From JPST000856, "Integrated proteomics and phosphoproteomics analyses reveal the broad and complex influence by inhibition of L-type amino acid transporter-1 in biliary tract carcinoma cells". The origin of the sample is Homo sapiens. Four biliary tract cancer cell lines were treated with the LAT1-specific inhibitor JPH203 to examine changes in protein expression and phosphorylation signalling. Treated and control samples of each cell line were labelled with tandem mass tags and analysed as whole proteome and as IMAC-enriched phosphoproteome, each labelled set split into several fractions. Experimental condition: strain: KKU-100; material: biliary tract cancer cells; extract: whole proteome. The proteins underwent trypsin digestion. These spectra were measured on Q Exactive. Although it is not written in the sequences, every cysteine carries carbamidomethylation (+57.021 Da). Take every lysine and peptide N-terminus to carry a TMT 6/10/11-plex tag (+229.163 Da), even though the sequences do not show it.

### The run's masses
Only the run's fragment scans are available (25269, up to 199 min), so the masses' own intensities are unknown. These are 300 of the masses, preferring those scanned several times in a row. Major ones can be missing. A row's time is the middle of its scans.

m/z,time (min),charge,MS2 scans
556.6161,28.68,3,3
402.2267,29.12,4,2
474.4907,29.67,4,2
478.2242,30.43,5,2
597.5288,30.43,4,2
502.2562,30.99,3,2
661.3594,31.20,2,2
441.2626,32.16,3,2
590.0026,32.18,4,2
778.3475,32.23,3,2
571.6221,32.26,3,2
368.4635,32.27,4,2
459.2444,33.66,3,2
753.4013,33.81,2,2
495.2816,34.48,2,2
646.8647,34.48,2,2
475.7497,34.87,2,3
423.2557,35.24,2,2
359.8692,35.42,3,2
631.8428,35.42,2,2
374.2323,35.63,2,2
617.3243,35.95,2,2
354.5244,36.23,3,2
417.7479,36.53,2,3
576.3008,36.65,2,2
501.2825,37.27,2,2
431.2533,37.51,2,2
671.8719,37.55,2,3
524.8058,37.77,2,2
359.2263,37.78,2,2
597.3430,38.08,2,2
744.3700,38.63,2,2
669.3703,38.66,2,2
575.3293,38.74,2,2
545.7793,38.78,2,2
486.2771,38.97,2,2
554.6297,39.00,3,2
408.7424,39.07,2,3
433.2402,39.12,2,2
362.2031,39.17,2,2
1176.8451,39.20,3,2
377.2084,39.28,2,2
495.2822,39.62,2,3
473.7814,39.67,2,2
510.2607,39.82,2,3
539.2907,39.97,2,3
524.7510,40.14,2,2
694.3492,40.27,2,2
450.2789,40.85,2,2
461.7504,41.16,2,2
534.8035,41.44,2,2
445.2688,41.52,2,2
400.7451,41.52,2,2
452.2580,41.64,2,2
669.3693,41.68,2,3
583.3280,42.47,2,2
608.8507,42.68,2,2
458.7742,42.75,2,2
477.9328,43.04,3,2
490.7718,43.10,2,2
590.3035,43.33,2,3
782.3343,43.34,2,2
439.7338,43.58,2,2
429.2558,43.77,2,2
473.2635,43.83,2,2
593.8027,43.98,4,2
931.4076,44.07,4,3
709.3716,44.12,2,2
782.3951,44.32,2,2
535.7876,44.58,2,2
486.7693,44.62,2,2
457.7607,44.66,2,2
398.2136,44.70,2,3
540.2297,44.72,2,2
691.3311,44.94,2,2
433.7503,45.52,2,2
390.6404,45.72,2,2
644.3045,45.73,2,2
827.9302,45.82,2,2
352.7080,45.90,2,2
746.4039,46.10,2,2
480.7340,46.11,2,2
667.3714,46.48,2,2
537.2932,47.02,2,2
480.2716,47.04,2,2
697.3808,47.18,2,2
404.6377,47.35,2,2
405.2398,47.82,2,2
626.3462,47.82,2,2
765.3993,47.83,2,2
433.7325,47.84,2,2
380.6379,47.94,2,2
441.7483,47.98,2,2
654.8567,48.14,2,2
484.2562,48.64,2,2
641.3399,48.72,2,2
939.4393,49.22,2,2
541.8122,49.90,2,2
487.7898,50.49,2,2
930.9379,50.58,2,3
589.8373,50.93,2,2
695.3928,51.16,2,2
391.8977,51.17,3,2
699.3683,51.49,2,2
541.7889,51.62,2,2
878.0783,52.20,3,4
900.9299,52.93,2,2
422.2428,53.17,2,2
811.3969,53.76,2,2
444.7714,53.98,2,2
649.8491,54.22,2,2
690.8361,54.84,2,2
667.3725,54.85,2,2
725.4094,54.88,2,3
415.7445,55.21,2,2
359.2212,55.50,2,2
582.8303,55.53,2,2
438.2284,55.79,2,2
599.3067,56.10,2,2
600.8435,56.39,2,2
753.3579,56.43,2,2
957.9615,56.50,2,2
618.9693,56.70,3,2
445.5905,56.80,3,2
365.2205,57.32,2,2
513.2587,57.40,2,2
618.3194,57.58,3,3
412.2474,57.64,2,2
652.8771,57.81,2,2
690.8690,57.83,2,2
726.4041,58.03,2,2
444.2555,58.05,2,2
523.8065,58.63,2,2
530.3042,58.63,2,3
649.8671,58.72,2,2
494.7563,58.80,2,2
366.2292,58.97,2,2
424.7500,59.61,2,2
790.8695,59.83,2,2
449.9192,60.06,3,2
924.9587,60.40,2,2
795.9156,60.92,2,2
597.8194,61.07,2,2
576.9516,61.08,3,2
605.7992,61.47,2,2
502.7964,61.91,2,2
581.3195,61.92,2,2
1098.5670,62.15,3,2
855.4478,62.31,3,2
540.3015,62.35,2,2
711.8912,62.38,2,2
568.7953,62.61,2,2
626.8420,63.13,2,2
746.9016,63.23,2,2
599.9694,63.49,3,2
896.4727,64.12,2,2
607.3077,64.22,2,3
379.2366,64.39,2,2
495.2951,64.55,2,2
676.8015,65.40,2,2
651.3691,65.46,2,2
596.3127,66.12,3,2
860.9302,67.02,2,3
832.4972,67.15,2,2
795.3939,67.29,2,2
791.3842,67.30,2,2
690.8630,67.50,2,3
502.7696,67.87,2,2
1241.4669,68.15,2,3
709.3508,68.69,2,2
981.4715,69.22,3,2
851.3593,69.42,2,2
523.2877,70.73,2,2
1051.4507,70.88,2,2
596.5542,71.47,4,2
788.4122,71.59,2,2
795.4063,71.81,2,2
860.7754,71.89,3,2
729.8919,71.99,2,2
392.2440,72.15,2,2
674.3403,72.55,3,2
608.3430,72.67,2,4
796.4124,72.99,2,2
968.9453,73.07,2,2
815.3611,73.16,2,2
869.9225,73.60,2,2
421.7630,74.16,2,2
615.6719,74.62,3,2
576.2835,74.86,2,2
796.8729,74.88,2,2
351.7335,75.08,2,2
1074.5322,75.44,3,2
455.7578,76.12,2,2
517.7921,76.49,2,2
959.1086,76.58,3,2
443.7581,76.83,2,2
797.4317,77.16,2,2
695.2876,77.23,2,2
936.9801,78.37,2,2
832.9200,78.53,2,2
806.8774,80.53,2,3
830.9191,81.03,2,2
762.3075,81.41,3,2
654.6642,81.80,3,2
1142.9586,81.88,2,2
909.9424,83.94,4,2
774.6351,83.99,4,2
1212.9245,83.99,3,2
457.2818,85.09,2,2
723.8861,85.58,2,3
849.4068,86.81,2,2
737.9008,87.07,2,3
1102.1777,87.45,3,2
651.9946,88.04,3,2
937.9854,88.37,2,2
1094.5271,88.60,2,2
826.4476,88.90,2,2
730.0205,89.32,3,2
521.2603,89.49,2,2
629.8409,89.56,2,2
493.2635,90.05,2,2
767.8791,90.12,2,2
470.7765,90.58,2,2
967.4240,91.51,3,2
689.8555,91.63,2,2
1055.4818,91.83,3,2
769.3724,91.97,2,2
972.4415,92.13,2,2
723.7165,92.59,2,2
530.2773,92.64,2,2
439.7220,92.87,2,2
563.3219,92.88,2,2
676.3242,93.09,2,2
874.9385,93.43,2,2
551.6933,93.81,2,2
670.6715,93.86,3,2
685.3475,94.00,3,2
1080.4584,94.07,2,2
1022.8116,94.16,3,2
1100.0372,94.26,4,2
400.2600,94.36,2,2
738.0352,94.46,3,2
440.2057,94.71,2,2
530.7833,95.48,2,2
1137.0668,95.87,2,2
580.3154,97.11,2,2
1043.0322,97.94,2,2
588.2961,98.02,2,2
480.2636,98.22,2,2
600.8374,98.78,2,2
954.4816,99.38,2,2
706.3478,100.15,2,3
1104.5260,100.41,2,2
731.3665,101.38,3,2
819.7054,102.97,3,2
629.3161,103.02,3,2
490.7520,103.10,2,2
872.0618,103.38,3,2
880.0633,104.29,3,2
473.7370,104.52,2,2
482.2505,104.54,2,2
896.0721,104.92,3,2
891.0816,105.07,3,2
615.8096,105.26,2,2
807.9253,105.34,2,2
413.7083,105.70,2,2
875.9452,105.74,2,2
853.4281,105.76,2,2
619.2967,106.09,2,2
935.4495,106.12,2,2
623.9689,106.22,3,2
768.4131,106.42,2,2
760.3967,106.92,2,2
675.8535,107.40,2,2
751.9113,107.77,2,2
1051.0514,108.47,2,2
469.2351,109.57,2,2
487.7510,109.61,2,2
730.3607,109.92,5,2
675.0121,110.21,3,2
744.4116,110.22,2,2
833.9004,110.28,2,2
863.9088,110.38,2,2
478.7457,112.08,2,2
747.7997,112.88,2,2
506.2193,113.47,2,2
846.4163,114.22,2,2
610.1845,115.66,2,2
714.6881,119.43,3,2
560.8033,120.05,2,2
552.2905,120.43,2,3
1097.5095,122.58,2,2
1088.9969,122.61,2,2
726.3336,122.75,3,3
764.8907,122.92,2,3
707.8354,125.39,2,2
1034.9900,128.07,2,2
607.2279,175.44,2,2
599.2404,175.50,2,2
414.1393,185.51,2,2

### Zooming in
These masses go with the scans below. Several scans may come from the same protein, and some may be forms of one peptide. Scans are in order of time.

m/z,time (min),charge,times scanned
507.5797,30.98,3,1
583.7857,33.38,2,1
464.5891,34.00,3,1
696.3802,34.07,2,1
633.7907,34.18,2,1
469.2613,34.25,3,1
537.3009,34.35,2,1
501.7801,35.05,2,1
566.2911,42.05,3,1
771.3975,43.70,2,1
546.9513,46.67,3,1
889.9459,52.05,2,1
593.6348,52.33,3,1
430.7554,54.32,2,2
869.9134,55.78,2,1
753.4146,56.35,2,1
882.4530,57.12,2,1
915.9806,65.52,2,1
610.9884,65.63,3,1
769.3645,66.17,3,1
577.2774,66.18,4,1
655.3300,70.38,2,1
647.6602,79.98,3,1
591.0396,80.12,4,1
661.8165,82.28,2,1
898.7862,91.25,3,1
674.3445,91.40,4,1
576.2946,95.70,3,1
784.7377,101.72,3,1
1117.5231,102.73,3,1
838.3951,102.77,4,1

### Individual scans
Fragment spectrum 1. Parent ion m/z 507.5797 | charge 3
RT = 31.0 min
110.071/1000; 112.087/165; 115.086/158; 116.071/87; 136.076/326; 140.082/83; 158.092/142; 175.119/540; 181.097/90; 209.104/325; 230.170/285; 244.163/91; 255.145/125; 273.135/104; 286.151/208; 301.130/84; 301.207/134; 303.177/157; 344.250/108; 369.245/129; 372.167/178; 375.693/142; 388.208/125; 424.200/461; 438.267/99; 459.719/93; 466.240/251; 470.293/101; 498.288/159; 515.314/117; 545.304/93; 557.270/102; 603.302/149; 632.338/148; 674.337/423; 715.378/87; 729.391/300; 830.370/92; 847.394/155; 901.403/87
Annotation:
imm. H: 110.071
y1: 175.119
b5 2+: 424.200
y5: 674.337
imm. Y: 136.076
int. AH: 209.104
whole tag: 230.170
y3: 466.240
y2-NH3: 286.151
int. AHY: 372.167
imm. R-NH3: 112.087
b2-NH3: 498.288
y2: 303.177
b5: 847.394
y4: 603.302
y1-NH3: 158.092
b2: 515.314
int. HY-CO: 273.135
b6 2+: 459.719
b5-NH3: 830.370
b6-NH3: 901.403
int. HY: 301.130
Top candidate: RECGN[Deamidated]AHYQR, 99%
Protein: Peptidyl-prolyl cis-trans isomerase FKBP8 (FKBP8, Q14318)

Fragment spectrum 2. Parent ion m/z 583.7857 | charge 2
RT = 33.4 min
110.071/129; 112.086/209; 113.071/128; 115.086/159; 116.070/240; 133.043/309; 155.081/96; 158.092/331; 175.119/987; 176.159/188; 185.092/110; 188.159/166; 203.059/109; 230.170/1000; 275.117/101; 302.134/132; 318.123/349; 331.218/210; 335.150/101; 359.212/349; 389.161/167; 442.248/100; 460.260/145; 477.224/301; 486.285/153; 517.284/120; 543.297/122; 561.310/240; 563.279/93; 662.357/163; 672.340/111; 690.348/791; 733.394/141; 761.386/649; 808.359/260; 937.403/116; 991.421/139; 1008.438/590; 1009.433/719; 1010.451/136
Annotation:
whole tag: 230.170
y1: 175.119
b4: 690.348
b5: 761.386
y2-NH3: 318.123
b1: 359.212
y1-NH3: 158.092
imm. C(cam): 133.043
y4: 477.224
y7: 808.359
b3: 561.310
a1: 331.218
imm. R-NH3: 112.086
y3-NH3: 389.161
a4: 662.357
b2: 460.260
a5: 733.394
int. TEA: 302.134
b3-H2O: 543.297
b4-H2O: 672.340
y2: 335.150
b2-H2O: 442.248
Top candidate: ETTEAACR, 99%
Protein: Glutathione S-transferase kappa 1 (GSTK1, Q9Y2Q3)

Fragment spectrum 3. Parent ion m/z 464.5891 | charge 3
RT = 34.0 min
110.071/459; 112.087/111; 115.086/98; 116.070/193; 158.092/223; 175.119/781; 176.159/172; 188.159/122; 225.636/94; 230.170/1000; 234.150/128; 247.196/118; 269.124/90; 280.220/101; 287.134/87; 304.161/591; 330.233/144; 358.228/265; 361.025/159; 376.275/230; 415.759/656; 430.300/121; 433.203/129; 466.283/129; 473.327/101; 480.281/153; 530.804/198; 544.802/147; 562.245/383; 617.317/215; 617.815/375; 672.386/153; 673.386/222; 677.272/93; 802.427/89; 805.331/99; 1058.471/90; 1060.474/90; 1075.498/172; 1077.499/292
Annotation:
whole tag: 230.170
y1: 175.119
b3 2+: 415.759
y2: 304.161
y4: 562.245
y1-NH3: 158.092
b4 2+: 480.281
b5 2+: 544.802
y3: 433.203
imm. R-NH3: 112.087
y6: 805.331
y5: 677.272
y2-NH3: 287.134
Top candidate: KQDEEER, 99%
Protein: RNA polymerase-associated protein CTR9 homolog (CTR9, Q6PD62)

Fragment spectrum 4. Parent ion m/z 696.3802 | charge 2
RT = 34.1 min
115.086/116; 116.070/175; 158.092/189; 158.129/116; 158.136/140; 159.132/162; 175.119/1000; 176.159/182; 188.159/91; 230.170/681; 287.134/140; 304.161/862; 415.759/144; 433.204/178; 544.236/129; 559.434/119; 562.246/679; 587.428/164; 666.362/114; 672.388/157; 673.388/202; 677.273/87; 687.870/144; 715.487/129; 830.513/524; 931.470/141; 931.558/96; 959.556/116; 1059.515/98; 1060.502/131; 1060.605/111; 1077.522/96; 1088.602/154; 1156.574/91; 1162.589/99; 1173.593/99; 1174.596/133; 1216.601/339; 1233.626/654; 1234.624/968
The same neutral mass as scan 3, in a different charge state and at about the same time. The peaks in common include that scan's y1, y2, y3, y4 and y5.
Annotation:
y1: 175.119
y2: 304.161
whole tag: 230.170
y4: 562.246
b3: 830.513
y1-NH3: 158.092
y3: 433.204
b1: 587.428
b5: 1088.602
parent-NH3 2+: 687.870
y2-NH3: 287.134
y4-H2O: 544.236
b2: 715.487
a1: 559.434
b4: 959.556
a5: 1060.605
a4: 931.558
y5: 677.273
Top candidate: KQDEEER, 99%
Protein: RNA polymerase-associated protein CTR9 homolog (CTR9, Q6PD62)

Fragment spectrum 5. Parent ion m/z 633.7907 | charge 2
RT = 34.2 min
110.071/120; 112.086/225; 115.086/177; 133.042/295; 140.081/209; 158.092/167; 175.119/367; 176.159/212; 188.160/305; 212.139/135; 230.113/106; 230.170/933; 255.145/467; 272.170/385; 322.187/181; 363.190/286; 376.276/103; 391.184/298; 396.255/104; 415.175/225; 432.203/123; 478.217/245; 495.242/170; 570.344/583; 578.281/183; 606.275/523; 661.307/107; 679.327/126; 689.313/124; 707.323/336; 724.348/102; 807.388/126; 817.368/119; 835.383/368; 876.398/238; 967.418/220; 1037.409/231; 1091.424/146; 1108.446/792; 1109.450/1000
Annotation:
whole tag: 230.170
b3: 606.275
y2-NH3: 255.145
y2: 272.170
b5: 835.383
y1: 175.119
b4: 707.323
imm. C(cam): 133.042
imm. R-NH3: 112.086
y3-NH3: 415.175
a3: 578.281
y1-NH3: 158.092
a4: 679.327
a5: 807.388
b4-H2O: 689.313
y3: 432.203
b5-H2O: 817.368
y5: 661.307
Top candidate: CSQ[Deamidated]TQCPR, 80%; else another sequence or form, 20%
Protein: Protein PML (PML, P29590), if the peptide is right

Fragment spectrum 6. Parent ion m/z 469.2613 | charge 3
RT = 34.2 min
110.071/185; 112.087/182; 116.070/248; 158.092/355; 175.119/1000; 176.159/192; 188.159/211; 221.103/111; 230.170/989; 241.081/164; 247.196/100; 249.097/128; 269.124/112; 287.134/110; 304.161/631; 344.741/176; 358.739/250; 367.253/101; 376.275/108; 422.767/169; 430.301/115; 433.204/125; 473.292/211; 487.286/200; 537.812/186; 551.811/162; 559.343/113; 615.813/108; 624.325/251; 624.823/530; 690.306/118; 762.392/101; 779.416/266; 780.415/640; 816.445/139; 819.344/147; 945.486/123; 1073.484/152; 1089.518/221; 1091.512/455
Annotation:
y1: 175.119
whole tag: 230.170
y2: 304.161
y1-NH3: 158.092
b2 2+: 358.739
b4 2+: 487.286
imm. R-NH3: 112.087
b3 2+: 422.767
b5 2+: 551.811
y6: 819.344
y3: 433.204
y5: 690.306
y2-NH3: 287.134
Top candidate: KEQEEER, 99%
Protein: FAS-associated factor 1 (FAF1, Q9UNN5)

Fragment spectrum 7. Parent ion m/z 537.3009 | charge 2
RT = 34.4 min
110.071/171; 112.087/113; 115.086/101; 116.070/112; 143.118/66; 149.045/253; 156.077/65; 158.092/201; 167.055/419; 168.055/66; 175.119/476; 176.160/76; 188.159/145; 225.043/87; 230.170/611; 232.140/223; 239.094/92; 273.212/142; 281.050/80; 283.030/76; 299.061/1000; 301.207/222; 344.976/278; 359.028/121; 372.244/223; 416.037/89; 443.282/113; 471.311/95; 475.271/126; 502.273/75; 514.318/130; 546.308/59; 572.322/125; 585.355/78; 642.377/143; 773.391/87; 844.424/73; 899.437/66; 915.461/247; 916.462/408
Annotation:
whole tag: 230.170
y1: 175.119
b2: 372.244
b1: 301.207
y1-NH3: 158.092
b6: 642.377
a1: 273.212
b4: 514.318
b3: 443.282
imm. R-NH3: 112.087
y9: 773.391
b5: 585.355
Top candidate: AAAAAGAGER, 99%
Protein: Nuclear envelope pore membrane protein POM 121 (POM121, Q96HA1) (or a close relative)

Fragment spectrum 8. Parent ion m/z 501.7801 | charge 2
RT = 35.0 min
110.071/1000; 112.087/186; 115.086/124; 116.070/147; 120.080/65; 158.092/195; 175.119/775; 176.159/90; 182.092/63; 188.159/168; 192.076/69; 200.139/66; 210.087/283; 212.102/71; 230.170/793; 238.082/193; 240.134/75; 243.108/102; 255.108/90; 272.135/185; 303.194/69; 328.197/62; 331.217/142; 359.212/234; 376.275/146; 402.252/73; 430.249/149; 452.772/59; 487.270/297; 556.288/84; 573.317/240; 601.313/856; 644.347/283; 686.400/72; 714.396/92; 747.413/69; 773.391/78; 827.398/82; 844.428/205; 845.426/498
Annotation:
b4: 601.313
whole tag: 230.170
y1: 175.119
b3: 487.270
y6: 644.347
a4: 573.317
b1: 359.212
y1-NH3: 158.092
imm. R-NH3: 112.087
y2-NH3: 272.135
b2: 430.249
a1: 331.217
int. AGN: 243.108
b5: 714.396
y5-NH3: 556.288
a5: 686.400
Top candidate: EAGNINR, 99%
Protein: Kinesin-like protein KIF15 (KIF15, Q9NS87)

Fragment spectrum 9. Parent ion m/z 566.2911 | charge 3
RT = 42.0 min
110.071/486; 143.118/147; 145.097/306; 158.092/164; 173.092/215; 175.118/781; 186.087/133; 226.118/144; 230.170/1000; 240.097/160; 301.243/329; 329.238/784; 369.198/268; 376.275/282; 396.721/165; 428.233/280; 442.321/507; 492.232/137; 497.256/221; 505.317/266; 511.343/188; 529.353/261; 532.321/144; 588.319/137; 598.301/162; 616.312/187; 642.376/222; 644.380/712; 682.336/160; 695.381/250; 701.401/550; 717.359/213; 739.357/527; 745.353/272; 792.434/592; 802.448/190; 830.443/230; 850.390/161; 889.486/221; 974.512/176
Annotation:
whole tag: 230.170
b1: 329.238
y1: 175.118
b4: 644.380
b5: 701.401
y7: 739.357
b2: 442.321
imm. H: 110.071
a1: 301.243
y3: 369.198
b3: 529.353
b6: 830.443
y4: 497.256
a6: 802.448
b3-H2O: 511.343
y1-NH3: 158.092
y8-NH3: 850.390
y6: 682.336
int. QG: 186.087
Top candidate: VISDGEQGGQQGHR, 99%
Protein: Solute carrier family 38 member 10 (SLC38A10, Q9HBR0)

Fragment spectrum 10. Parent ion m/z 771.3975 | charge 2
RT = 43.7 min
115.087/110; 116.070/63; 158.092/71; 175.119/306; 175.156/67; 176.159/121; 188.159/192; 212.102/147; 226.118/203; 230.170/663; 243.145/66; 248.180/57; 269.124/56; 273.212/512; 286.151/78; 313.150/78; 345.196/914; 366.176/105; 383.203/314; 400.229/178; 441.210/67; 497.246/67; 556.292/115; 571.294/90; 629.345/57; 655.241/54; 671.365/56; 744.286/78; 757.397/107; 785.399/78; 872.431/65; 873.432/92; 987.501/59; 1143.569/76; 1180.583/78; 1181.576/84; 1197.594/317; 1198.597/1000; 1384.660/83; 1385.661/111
Annotation:
b1: 345.196
whole tag: 230.170
y11: 1197.594
y3-NH3: 383.203
y1: 175.119
y3: 400.229
b3: 556.292
y7: 757.397
y5: 571.294
int. PNT: 313.150
y2-NH3: 286.151
b5: 785.399
y1-NH3: 158.092
y4-NH3: 497.246
int. PNTQ: 441.210
b6: 872.431
int. GNP: 269.124
Top candidate: DPNTQSVGNPQR, 99%
Protein: GTPase Era, mitochondrial (ERAL1, O75616)

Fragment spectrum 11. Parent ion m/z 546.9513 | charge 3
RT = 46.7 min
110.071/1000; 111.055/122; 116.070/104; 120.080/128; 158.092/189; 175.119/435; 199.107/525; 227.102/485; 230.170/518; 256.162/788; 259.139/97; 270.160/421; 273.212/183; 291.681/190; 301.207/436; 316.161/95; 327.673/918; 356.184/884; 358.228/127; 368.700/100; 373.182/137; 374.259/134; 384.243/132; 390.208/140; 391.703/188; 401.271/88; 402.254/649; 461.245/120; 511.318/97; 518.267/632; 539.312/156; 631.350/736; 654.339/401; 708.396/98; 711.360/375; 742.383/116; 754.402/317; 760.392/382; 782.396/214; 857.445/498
Annotation:
imm. H: 110.071
b4 2+: 327.673
b5 2+: 356.184
y7: 631.350
b2: 402.254
y6: 518.267
int. PE-CO: 199.107
whole tag: 230.170
y9: 857.445
int. PE: 227.102
b1: 301.207
y1: 175.119
b3 2+: 270.160
b4: 654.339
y8: 760.392
b5: 711.360
a6: 754.402
b6: 782.396
y1-NH3: 158.092
b6 2+: 391.703
a1: 273.212
b3: 539.312
y4: 390.208
y4-NH3: 373.182
a2: 374.259
b2-H2O: 384.243
y5: 461.245
y8-H2O: 742.383
a3: 511.318
y2-NH3: 259.139
y3-NH3: 316.161
Top candidate: ATHDGAPELGAGGTR, 99%
Protein: Haloacid dehalogenase-like hydrolase domain-containing 5 (HDHD5, Q9BXW7)

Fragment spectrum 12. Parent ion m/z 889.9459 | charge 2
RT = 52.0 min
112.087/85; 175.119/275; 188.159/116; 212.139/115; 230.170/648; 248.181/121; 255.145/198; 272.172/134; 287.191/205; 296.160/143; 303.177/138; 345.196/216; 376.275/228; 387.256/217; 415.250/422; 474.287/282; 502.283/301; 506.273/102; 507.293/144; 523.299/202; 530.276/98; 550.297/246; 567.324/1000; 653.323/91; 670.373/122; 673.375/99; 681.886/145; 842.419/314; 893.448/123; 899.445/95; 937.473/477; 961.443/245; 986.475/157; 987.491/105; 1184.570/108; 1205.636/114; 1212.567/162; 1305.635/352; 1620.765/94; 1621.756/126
Annotation:
y5: 567.324
whole tag: 230.170
y9: 937.473
b2: 415.250
b7: 842.419
b3: 502.283
a3: 474.287
y1: 175.119
y5-NH3: 550.297
a2: 387.256
b1: 287.191
y2-NH3: 255.145
b11: 1212.567
b9: 986.475
int. PPT: 296.160
y2: 272.172
b5: 670.373
a11: 1184.570
b8: 899.445
imm. R-NH3: 112.087
Top candidate: GQSPAGDGSPEPPTPR, 99%
Protein: Nucleolar protein 6 (NOL6, Q9H6R4)

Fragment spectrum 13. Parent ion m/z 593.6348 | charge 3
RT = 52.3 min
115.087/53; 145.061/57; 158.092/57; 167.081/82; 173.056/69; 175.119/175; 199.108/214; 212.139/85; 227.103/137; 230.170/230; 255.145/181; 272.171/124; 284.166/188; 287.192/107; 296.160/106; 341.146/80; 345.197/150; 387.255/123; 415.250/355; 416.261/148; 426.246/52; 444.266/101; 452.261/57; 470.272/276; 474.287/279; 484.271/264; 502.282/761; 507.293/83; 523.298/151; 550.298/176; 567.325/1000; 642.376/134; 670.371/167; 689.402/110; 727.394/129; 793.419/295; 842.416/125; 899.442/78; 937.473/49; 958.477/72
The same neutral mass as scan 12, in a different charge state and at about the same time. The peaks in common include scan 12's b3, b5, b7, b8, y1, y2, y5 and y9.
Annotation:
y5: 567.325
b3: 502.282
b2: 415.250
y7: 793.419
a3: 474.287
y4: 470.272
b3-H2O: 484.271
whole tag: 230.170
int. PT: 199.108
y5 2+: 284.166
y2-NH3: 255.145
y5-NH3: 550.298
y1: 175.119
b5: 670.371
int. PE: 227.103
a5: 642.376
b6: 727.394
b7: 842.416
y2: 272.171
a2: 387.255
b1: 287.192
int. PPT: 296.160
int. PAGD: 341.146
b8: 899.442
int. GD: 173.056
y4-H2O: 452.261
int. GS: 145.061
y1-NH3: 158.092
y9: 937.473
Top candidate: GQSPAGDGSPEPPTPR, 99%
Protein: Nucleolar protein 6 (NOL6, Q9H6R4)

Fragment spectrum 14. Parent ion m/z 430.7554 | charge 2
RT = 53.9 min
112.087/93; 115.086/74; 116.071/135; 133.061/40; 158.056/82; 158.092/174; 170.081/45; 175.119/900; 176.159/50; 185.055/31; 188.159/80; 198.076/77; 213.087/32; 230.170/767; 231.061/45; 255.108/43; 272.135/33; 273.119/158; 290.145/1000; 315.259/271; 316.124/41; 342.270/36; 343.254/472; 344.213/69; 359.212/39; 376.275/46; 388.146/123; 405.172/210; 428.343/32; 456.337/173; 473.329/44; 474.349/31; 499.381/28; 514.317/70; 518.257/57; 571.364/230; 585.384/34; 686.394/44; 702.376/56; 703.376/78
Annotation: nothing assigned
Top candidate: no confident match

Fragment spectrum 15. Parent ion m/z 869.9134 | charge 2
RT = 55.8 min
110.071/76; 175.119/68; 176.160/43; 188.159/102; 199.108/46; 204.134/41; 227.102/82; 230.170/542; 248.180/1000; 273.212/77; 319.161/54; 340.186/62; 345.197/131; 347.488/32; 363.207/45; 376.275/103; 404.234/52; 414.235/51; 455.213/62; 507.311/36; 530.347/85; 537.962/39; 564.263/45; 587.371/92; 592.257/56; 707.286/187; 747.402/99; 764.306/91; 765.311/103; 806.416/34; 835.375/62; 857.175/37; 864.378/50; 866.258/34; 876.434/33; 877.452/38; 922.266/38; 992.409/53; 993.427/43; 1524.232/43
Annotation:
whole tag: 230.170
b4: 707.286
b1: 345.197
y1: 376.275
y5: 747.402
y4: 587.371
b5: 764.306
y3: 530.347
b3: 592.257
b7: 992.409
a2: 404.234
a3: 564.263
y6: 876.434
Top candidate: DSCDGVECGPGK, 99%
Protein: Follistatin-related protein 3 (FSTL3, O95633)

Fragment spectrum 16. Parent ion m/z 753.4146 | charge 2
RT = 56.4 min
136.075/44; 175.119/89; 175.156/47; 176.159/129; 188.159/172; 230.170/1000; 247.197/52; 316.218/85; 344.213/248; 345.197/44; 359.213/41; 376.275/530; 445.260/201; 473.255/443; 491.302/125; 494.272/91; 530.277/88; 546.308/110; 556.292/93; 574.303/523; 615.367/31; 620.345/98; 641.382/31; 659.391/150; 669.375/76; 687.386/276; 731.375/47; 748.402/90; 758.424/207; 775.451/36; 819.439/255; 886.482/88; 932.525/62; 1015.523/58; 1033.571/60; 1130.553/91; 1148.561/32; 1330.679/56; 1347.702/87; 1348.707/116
Annotation:
whole tag: 230.170
y1: 376.275
b3: 574.303
b2: 473.255
b4: 687.386
y5: 819.439
b1: 344.213
b5: 758.424
a2: 445.260
a4: 659.391
y2: 491.302
a3: 546.308
y3: 620.345
b3-H2O: 556.292
b8: 1130.553
y4: 748.402
b6: 886.482
a1: 316.218
b4-H2O: 669.375
y6: 932.525
y7: 1033.571
b7: 1015.523
y4-NH3: 731.375
Top candidate: NETIAQEDK, 99%
Protein: Nuclear pore complex protein Nup133 (NUP133, Q8WUM0)

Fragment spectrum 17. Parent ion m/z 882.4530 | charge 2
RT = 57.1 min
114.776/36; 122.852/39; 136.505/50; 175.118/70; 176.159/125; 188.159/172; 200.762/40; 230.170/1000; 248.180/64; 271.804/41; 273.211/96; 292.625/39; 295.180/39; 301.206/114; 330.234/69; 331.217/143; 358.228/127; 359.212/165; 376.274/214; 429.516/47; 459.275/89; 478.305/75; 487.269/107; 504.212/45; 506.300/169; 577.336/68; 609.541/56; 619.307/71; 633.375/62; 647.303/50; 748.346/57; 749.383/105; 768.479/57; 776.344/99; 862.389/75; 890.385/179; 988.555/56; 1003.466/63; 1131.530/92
Annotation:
whole tag: 230.170
y1: 376.274
b5: 890.385
b1: 359.212
a1: 331.217
b2: 487.269
b4: 776.344
b7: 1131.530
a2: 459.275
a5: 862.389
a3: 619.307
b6: 1003.466
y3: 633.375
a4: 748.346
y6: 988.555
b3: 647.303
Top candidate: EQCENLQQEK, 99%
Protein: GRIP and coiled-coil domain-containing protein 2 (GCC2, Q8IWJ2)

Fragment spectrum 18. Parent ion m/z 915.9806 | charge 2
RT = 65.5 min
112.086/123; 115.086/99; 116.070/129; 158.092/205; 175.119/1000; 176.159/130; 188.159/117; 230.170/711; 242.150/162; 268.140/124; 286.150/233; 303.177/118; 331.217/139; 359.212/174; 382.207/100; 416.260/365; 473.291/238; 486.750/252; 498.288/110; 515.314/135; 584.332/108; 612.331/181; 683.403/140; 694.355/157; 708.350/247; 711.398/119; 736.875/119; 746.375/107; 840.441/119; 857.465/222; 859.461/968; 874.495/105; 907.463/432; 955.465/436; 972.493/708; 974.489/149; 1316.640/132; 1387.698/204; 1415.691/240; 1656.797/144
Annotation:
y1: 175.119
y8: 859.461
whole tag: 230.170
b6: 972.493
b6-NH3: 955.465
parent-NH3 2+: 907.463
y3: 416.260
b11 2+: 708.350
b11: 1415.691
y2-NH3: 286.150
b5: 857.465
y1-NH3: 158.092
a11: 1387.698
b3-NH3: 612.331
b1: 359.212
int. LQ: 242.150
y9: 974.489
a1: 331.217
b2: 515.314
y12: 1316.640
imm. R-NH3: 112.086
b5-NH3: 840.441
b4-NH3: 711.398
y13 2+: 736.875
y2: 303.177
b2-NH3: 498.288
y7: 746.375
Top candidate: ERNVEDLSGGELQR, 99%
Protein: ATP-binding cassette sub-family E member 1 (ABCE1, P61221)

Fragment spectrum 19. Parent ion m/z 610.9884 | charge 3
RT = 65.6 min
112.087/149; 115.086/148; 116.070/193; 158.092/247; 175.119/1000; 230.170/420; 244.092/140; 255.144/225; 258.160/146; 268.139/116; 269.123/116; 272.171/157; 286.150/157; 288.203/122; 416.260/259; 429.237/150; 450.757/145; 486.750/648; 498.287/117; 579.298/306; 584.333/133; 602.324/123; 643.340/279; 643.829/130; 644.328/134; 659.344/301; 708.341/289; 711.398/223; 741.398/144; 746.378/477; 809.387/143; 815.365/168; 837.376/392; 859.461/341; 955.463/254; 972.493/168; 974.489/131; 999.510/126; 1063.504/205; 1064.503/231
Same neutral mass as scan 18, in a different charge state and at about the same time. The peaks in common include scan 18's b6, y1, y3, y7, y8 and y9.
Annotation:
y1: 175.119
b6 2+: 486.750
y7: 746.378
whole tag: 230.170
y8: 859.461
y6: 659.344
y3: 416.260
b6-NH3: 955.463
y1-NH3: 158.092
b4-NH3: 711.398
b6: 972.493
y2-NH3: 286.150
b5 2+: 429.237
imm. R-NH3: 112.087
b2 2+: 258.160
int. GGE: 244.092
b10 2+ M+1: 644.328
y9: 974.489
b10 2+: 643.829
y5: 602.324
b2-NH3: 498.287
Top candidate: ERNVEDLSGGELQR, 99%
Protein: ATP-binding cassette sub-family E member 1 (ABCE1, P61221)

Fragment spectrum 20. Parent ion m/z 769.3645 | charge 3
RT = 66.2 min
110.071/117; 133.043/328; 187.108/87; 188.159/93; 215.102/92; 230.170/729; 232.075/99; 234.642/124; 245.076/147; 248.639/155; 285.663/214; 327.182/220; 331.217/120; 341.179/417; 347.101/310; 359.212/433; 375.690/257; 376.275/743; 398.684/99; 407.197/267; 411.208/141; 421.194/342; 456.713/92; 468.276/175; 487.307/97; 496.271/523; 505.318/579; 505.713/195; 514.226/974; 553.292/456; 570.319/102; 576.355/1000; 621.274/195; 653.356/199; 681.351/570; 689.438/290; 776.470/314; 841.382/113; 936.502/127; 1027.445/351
Annotation:
y3: 576.355
b7 2+: 514.226
y1: 376.275
whole tag: 230.170
y2: 505.318
b4: 681.351
b2: 496.271
b3: 553.292
b1: 359.212
b4 2+: 341.179
b7: 1027.445
b5 2+: 421.194
imm. C(cam): 133.043
y5: 776.470
int. CAD: 347.101
y4: 689.438
a4: 653.356
b9 2+: 621.274
b7-NH3 2+: 505.713
a2: 468.276
b2 2+: 248.639
int. DE: 245.076
y6: 936.502
a1: 331.217
imm. H: 110.071
b5: 841.382
int. CA: 232.075
y2-H2O: 487.307
b6 2+: 456.713
int. DV: 215.102
int. DV-CO: 187.108
Top candidate: EHGQCADVDECSLAEK, 99%
Protein: Protein disulfide isomerase CRELD2 (CRELD2, Q6UXH1)

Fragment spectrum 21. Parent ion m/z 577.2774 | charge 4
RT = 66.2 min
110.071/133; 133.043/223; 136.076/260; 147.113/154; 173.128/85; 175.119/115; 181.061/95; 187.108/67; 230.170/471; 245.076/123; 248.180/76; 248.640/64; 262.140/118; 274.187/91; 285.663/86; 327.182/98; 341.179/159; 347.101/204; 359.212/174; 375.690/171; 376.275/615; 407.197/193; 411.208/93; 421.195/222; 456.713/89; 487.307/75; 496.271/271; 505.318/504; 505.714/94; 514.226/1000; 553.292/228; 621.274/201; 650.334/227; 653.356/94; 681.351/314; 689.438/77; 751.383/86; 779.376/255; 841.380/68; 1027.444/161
The same neutral mass as scan 20, at another charge and at about the same time. The peaks in common include that scan's b5 2+, b6 2+, b7, b7 2+, b9 2+, y1, y2 and y4.
Annotation:
b7 2+: 514.226
y1: 376.275
y2: 505.318
whole tag: 230.170
b4: 681.351
b2: 496.271
b3: 553.292
imm. C(cam): 133.043
b5 2+: 421.195
int. CAD: 347.101
b9 2+: 621.274
b1: 359.212
b7: 1027.444
b4 2+: 341.179
imm. H: 110.071
int. DE: 245.076
b7-NH3 2+: 505.714
a4: 653.356
b6 2+: 456.713
y4: 689.438
y2-H2O: 487.307
b5: 841.380
b2 2+: 248.640
Top candidate: EHGQCADVDECSLAEK, 99%
Protein: Protein disulfide isomerase CRELD2 (CRELD2, Q6UXH1)

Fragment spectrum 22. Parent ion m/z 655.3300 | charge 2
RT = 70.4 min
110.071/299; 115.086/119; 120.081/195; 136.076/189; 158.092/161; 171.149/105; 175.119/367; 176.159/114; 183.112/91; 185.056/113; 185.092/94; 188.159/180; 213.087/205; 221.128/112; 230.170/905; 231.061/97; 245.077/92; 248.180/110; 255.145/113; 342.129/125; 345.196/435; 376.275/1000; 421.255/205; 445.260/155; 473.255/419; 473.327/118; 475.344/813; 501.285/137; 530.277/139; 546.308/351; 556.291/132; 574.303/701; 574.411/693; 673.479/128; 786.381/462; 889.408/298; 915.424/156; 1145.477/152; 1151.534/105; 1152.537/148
Annotation:
whole tag: 230.170
y1: 175.119
b7: 889.408
y3: 421.255
imm. F: 120.081
y1-NH3: 158.092
b3: 501.285
Top candidate: GVDESGDVFR, 90%
Protein: Centrosomal protein of 192 kDa (CEP192, Q8TEP8)

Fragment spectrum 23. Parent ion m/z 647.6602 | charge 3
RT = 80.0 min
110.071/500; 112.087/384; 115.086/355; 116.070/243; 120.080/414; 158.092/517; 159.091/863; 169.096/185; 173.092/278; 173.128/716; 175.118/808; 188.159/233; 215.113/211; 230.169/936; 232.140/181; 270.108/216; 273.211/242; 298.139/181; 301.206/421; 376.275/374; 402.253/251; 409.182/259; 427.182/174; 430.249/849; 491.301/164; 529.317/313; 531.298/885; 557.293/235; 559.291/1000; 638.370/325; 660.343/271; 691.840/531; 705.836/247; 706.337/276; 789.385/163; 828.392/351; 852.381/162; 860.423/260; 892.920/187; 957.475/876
Annotation:
b3: 559.291
whole tag: 230.169
y4: 531.298
y8: 957.475
imm. W: 159.091
b2: 430.249
y1: 175.118
y12 2+: 691.840
y1-NH3: 158.092
b1: 301.206
imm. R-NH3: 112.087
b6: 828.392
b11 2+ M+1: 706.337
y5: 660.343
y7: 860.423
a2: 402.253
b11 2+: 705.836
a1: 273.211
y9 2+: 557.293
int. PGD: 270.108
y2-NH3: 215.113
int. PA: 169.096
int. PAE: 298.139
y2: 232.140
int. PAEE: 427.182
y6: 789.385
Top candidate: AEEPGDRPAEEWLGR, 99%
Protein: Vesicle transport protein SFT2C (SFT2D3, Q587I9)

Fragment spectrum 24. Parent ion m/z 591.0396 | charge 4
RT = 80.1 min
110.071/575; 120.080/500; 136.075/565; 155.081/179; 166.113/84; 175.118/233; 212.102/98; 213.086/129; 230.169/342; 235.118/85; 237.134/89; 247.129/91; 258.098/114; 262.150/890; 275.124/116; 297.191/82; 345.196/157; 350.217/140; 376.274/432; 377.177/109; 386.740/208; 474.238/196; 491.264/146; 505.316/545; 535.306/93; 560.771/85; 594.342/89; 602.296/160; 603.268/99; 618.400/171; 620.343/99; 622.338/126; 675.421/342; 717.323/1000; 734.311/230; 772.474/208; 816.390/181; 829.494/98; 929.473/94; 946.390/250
Annotation:
b4: 717.323
y2: 262.150
imm. H: 110.071
whole tag: 230.169
y8: 946.390
y1: 175.118
y6: 734.311
b2: 474.238
b5: 816.390
b3: 602.296
b1: 345.196
int. LVH: 350.217
int. PD: 213.086
int. HH: 275.124
y3: 377.177
y5: 603.268
b6: 929.473
int. HH-CO: 247.129
int. VH: 237.134
int. HP: 235.118
Top candidate: DEQDVLLVHHPDMPEN[Deamidated]SR, 99%
Protein: GTPase Era, mitochondrial (ERAL1, O75616)

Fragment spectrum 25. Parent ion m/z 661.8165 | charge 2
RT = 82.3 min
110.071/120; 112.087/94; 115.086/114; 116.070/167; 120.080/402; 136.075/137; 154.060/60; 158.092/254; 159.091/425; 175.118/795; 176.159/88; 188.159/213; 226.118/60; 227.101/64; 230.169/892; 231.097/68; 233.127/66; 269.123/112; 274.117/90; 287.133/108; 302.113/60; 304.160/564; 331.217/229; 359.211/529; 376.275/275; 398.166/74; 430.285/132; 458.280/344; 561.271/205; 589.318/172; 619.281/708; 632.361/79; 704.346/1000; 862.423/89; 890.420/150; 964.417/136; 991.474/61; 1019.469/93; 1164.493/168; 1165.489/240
Annotation:
b4: 704.346
whole tag: 230.169
y1: 175.118
y4: 619.281
y2: 304.160
b1: 359.211
imm. W: 159.091
b2: 458.280
y1-NH3: 158.092
a1: 331.217
b3: 589.318
b5: 890.420
y7: 964.417
a2: 430.285
y2-NH3: 287.133
imm. R-NH3: 112.087
b6: 1019.469
int. DW-CO: 274.117
a6: 991.474
int. DW: 302.113
Top candidate: EVMDWEER, 99%
Protein: Mitogen-activated protein kinase 9 (MAPK9, P45984)

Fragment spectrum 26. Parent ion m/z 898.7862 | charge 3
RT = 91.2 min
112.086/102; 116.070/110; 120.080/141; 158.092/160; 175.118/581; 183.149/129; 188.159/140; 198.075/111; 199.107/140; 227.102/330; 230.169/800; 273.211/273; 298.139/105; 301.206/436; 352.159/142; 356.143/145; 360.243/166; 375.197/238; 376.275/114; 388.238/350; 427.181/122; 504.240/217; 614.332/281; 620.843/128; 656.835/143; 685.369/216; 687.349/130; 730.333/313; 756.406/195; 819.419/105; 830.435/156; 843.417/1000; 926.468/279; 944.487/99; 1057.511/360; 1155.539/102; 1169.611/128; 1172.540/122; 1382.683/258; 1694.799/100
Annotation:
y7: 843.417
whole tag: 230.169
y1: 175.118
b1: 301.206
y9: 1057.511
b2: 388.238
int. PE: 227.102
y6: 730.333
b4: 614.332
b16 2+: 926.468
a1: 273.211
y12: 1382.683
y3: 375.197
y4: 504.240
b5: 685.369
b6: 756.406
a2: 360.243
y1-NH3: 158.092
int. PEE: 356.143
b11 2+: 656.835
int. TP: 199.107
int. PEEA: 427.181
y10: 1172.540
b14 2+: 819.419
int. PEA: 298.139
imm. R-NH3: 112.086
b8: 944.487
Top candidate: ASPEAASTPRDPIDVDLPEEAER, 99%
Protein: Protein PML (PML, P29590)

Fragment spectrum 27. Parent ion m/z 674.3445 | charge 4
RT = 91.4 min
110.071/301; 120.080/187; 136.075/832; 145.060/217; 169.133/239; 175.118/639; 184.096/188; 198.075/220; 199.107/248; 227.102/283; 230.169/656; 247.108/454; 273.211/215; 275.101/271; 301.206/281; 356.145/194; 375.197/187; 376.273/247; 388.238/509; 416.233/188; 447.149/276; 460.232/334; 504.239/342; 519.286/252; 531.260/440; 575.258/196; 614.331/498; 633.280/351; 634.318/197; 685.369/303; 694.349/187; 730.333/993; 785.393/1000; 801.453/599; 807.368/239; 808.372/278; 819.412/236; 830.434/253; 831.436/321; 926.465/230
The same neutral mass as scan 26, at another charge and at about the same time. Recurring here: scan 26's b4, b5, b14 2+, b16 2+, y1, y3, y4 and y6.
Annotation:
y6: 730.333
whole tag: 230.169
y1: 175.118
b2: 388.238
b4: 614.331
y5: 633.280
y4: 504.239
b5: 685.369
b1: 301.206
b14 2+: 819.412
b16 2+: 926.465
a1: 273.211
int. PEE: 356.145
y3: 375.197
int. PRDPID: 694.349
Top candidate: ASPEAASTPRDPIDVDLPEEAER, 90%
Protein: Protein PML (PML, P29590)

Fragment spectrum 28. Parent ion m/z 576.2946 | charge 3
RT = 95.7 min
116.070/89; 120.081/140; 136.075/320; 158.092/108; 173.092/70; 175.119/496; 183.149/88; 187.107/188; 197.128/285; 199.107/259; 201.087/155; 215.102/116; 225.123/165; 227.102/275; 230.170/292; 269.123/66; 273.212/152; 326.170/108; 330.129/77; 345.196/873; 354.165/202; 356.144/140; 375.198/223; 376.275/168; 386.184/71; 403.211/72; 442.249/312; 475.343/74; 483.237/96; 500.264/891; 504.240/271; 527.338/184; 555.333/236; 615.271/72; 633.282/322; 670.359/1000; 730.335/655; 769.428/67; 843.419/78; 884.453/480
Relative to scan 26, the neutral mass is about 967.47 Da lighter. Shared peaks include scan 26's y1, y3, y4, y6 and y7.
Annotation:
b4: 670.359
b1: 345.196
y6: 730.335
y1: 175.119
b6: 884.453
y5: 633.282
b2: 442.249
whole tag: 230.170
int. PE: 227.102
y4: 504.240
int. PE-CO: 199.107
b3: 555.333
y3: 375.198
int. DV-CO: 187.107
a3: 527.338
int. EA: 201.087
int. PEE: 356.144
int. DV: 215.102
y1-NH3: 158.092
int. PID: 326.170
y7: 843.419
int. DVD: 330.129
y5-H2O: 615.271
int. EA-CO: 173.092
b5: 769.428
Top candidate: DPIDVDLPEEAER, 99%
Protein: Protein PML (PML, P29590)

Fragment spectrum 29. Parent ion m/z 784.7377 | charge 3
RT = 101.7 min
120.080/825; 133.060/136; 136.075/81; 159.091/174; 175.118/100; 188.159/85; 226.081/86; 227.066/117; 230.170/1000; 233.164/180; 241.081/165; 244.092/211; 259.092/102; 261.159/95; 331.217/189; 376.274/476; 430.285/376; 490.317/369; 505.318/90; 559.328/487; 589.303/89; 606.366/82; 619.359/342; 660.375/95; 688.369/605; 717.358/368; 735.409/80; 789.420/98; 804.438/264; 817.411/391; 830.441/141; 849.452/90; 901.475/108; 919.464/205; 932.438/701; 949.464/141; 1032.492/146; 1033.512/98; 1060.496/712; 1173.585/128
Annotation:
whole tag: 230.170
imm. F: 120.080
b7: 1060.496
b6: 932.438
b4: 688.369
b3: 559.328
y1: 376.274
b5: 817.411
b2: 430.285
y2: 490.317
y3: 619.359
y5: 804.438
int. DQ: 244.092
y6: 919.464
b1: 331.217
int. IF-CO: 233.164
int. EE-H2O: 241.081
b8: 1173.585
int. EE: 259.092
a5: 789.420
int. IF: 261.159
a4: 660.375
Top candidate: TVEEEDQIFLDGQENK, 99%
Protein: Nuclear envelope pore membrane protein POM 121 (POM121, Q96HA1) (or a close relative)

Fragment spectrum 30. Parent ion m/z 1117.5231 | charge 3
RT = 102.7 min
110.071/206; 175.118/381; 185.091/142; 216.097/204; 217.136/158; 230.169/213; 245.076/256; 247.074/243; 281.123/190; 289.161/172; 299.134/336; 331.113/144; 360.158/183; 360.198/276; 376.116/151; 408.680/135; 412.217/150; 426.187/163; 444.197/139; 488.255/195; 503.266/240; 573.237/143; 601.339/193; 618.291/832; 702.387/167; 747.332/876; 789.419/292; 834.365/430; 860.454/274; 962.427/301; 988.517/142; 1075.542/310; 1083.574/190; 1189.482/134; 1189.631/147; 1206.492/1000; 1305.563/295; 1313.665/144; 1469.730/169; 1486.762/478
Annotation:
b9: 1206.492
b5: 747.332
b4: 618.291
y14: 1486.762
b6: 834.365
y1: 175.118
int. PSN: 299.134
y10: 1075.542
b7: 962.427
b10: 1305.563
y7: 789.419
y3: 360.198
y8: 860.454
int. ED: 245.076
int. MD: 247.074
b3: 503.266
whole tag: 230.169
int. SQ: 216.097
y4: 488.255
y5: 601.339
int. PSN-H2O: 281.123
int. LMD: 360.158
y2: 289.161
y14-NH3: 1469.730
y6: 702.387
int. MDE: 376.116
int. PSNL: 412.217
int. PS: 185.091
y9: 988.517
Top candidate: SGEDESQEDVLMDEAPSNLSQASTLQANR, 99%
Protein: E3 ubiquitin-protein ligase HUWE1 (HUWE1, Q7Z6Z7)

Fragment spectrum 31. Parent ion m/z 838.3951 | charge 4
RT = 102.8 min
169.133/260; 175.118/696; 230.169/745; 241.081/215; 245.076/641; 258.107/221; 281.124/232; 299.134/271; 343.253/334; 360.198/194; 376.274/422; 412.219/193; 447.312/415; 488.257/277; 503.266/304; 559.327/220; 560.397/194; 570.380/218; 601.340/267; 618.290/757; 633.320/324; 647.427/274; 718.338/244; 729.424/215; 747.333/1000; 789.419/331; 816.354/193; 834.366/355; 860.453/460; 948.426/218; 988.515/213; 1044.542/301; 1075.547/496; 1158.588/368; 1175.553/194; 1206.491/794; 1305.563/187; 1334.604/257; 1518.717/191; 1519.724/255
Same neutral mass as scan 30, in a different charge state and at about the same time. Shared peaks include scan 30's y1, y3, y4, y5, y7, y8, y9 and y10.
Annotation:
b5: 747.333
b9: 1206.491
b4: 618.290
whole tag: 230.169
y1: 175.118
int. ED: 245.076
y10: 1075.547
y8: 860.453
b6: 834.366
y7: 789.419
b3: 503.266
y4: 488.257
int. PSN: 299.134
y5: 601.340
int. PSN-H2O: 281.124
int. QE: 258.107
y9: 988.515
y3: 360.198
b6-H2O: 816.354
int. PSNL: 412.219
b10: 1305.563
Top candidate: SGEDESQEDVLMDEAPSNLSQASTLQANR, 99%
Protein: E3 ubiquitin-protein ligase HUWE1 (HUWE1, Q7Z6Z7)

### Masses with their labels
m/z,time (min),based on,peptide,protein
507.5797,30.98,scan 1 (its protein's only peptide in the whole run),RECGN[Deamidated]AHYQR,FKBP8 (rests on one peptide)
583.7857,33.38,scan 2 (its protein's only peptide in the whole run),ETTEAACR,GSTK1 (rests on one peptide)
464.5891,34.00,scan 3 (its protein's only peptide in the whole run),KQDEEER,CTR9 (rests on one peptide)
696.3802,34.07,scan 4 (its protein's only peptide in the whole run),KQDEEER,CTR9 (rests on one peptide)
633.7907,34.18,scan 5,CSQ[Deamidated]TQCPR (uncertain),"PML, if the peptide is right"
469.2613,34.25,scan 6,KEQEEER,FAF1
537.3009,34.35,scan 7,AAAAAGAGER,POM121 (or a close relative)
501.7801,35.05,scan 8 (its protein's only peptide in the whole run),EAGNINR,KIF15 (rests on one peptide)
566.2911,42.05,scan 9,VISDGEQGGQQGHR,SLC38A10
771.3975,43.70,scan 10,DPNTQSVGNPQR,ERAL1
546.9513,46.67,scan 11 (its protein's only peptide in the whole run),ATHDGAPELGAGGTR,HDHD5 (rests on one peptide)
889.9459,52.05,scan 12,GQSPAGDGSPEPPTPR,NOL6
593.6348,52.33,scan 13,GQSPAGDGSPEPPTPR,NOL6
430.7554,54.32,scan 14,unknown,-
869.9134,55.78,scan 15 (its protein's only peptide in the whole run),DSCDGVECGPGK,FSTL3 (rests on one peptide)
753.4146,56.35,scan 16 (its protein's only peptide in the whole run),NETIAQEDK,NUP133 (rests on one peptide)
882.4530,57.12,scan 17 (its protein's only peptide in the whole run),EQCENLQQEK,GCC2 (rests on one peptide)
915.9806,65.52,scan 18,ERNVEDLSGGELQR,ABCE1
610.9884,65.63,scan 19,ERNVEDLSGGELQR,ABCE1
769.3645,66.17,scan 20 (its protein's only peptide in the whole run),EHGQCADVDECSLAEK,CRELD2 (rests on one peptide)
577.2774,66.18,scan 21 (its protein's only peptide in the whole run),EHGQCADVDECSLAEK,CRELD2 (rests on one peptide)
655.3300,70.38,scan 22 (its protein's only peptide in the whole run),GVDESGDVFR,CEP192 (rests on one peptide)
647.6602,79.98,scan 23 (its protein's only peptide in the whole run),AEEPGDRPAEEWLGR,SFT2D3 (rests on one peptide)
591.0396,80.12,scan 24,DEQDVLLVHHPDMPEN[Deamidated]SR,ERAL1
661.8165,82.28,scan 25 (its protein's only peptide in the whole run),EVMDWEER,MAPK9 (rests on one peptide)
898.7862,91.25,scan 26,ASPEAASTPRDPIDVDLPEEAER,PML
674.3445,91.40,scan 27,ASPEAASTPRDPIDVDLPEEAER,PML
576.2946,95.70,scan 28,DPIDVDLPEEAER,PML
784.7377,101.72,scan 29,TVEEEDQIFLDGQENK,POM121 (or a close relative)
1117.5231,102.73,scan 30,SGEDESQEDVLMDEAPSNLSQASTLQANR,HUWE1
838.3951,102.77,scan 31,SGEDESQEDVLMDEAPSNLSQASTLQANR,HUWE1

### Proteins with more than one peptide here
- Scans 7 and 29: 2 peptides of Nuclear envelope pore membrane protein POM 121 (POM121, Q96HA1). These scans cover residues 4-13 and 324-339 of its 1249 residues. Each could also come from a close relative.
- Scans 10 and 24: 2 peptides of GTPase Era, mitochondrial (ERAL1, O75616). These scans cover residues 95-112 and 285-296 of its 437 residues.
- Scans 26, 27 and 28: 2 peptides of Protein PML (PML, P29590). These scans cover residues 402-424 of its 882 residues. Scan 5 may belong here too.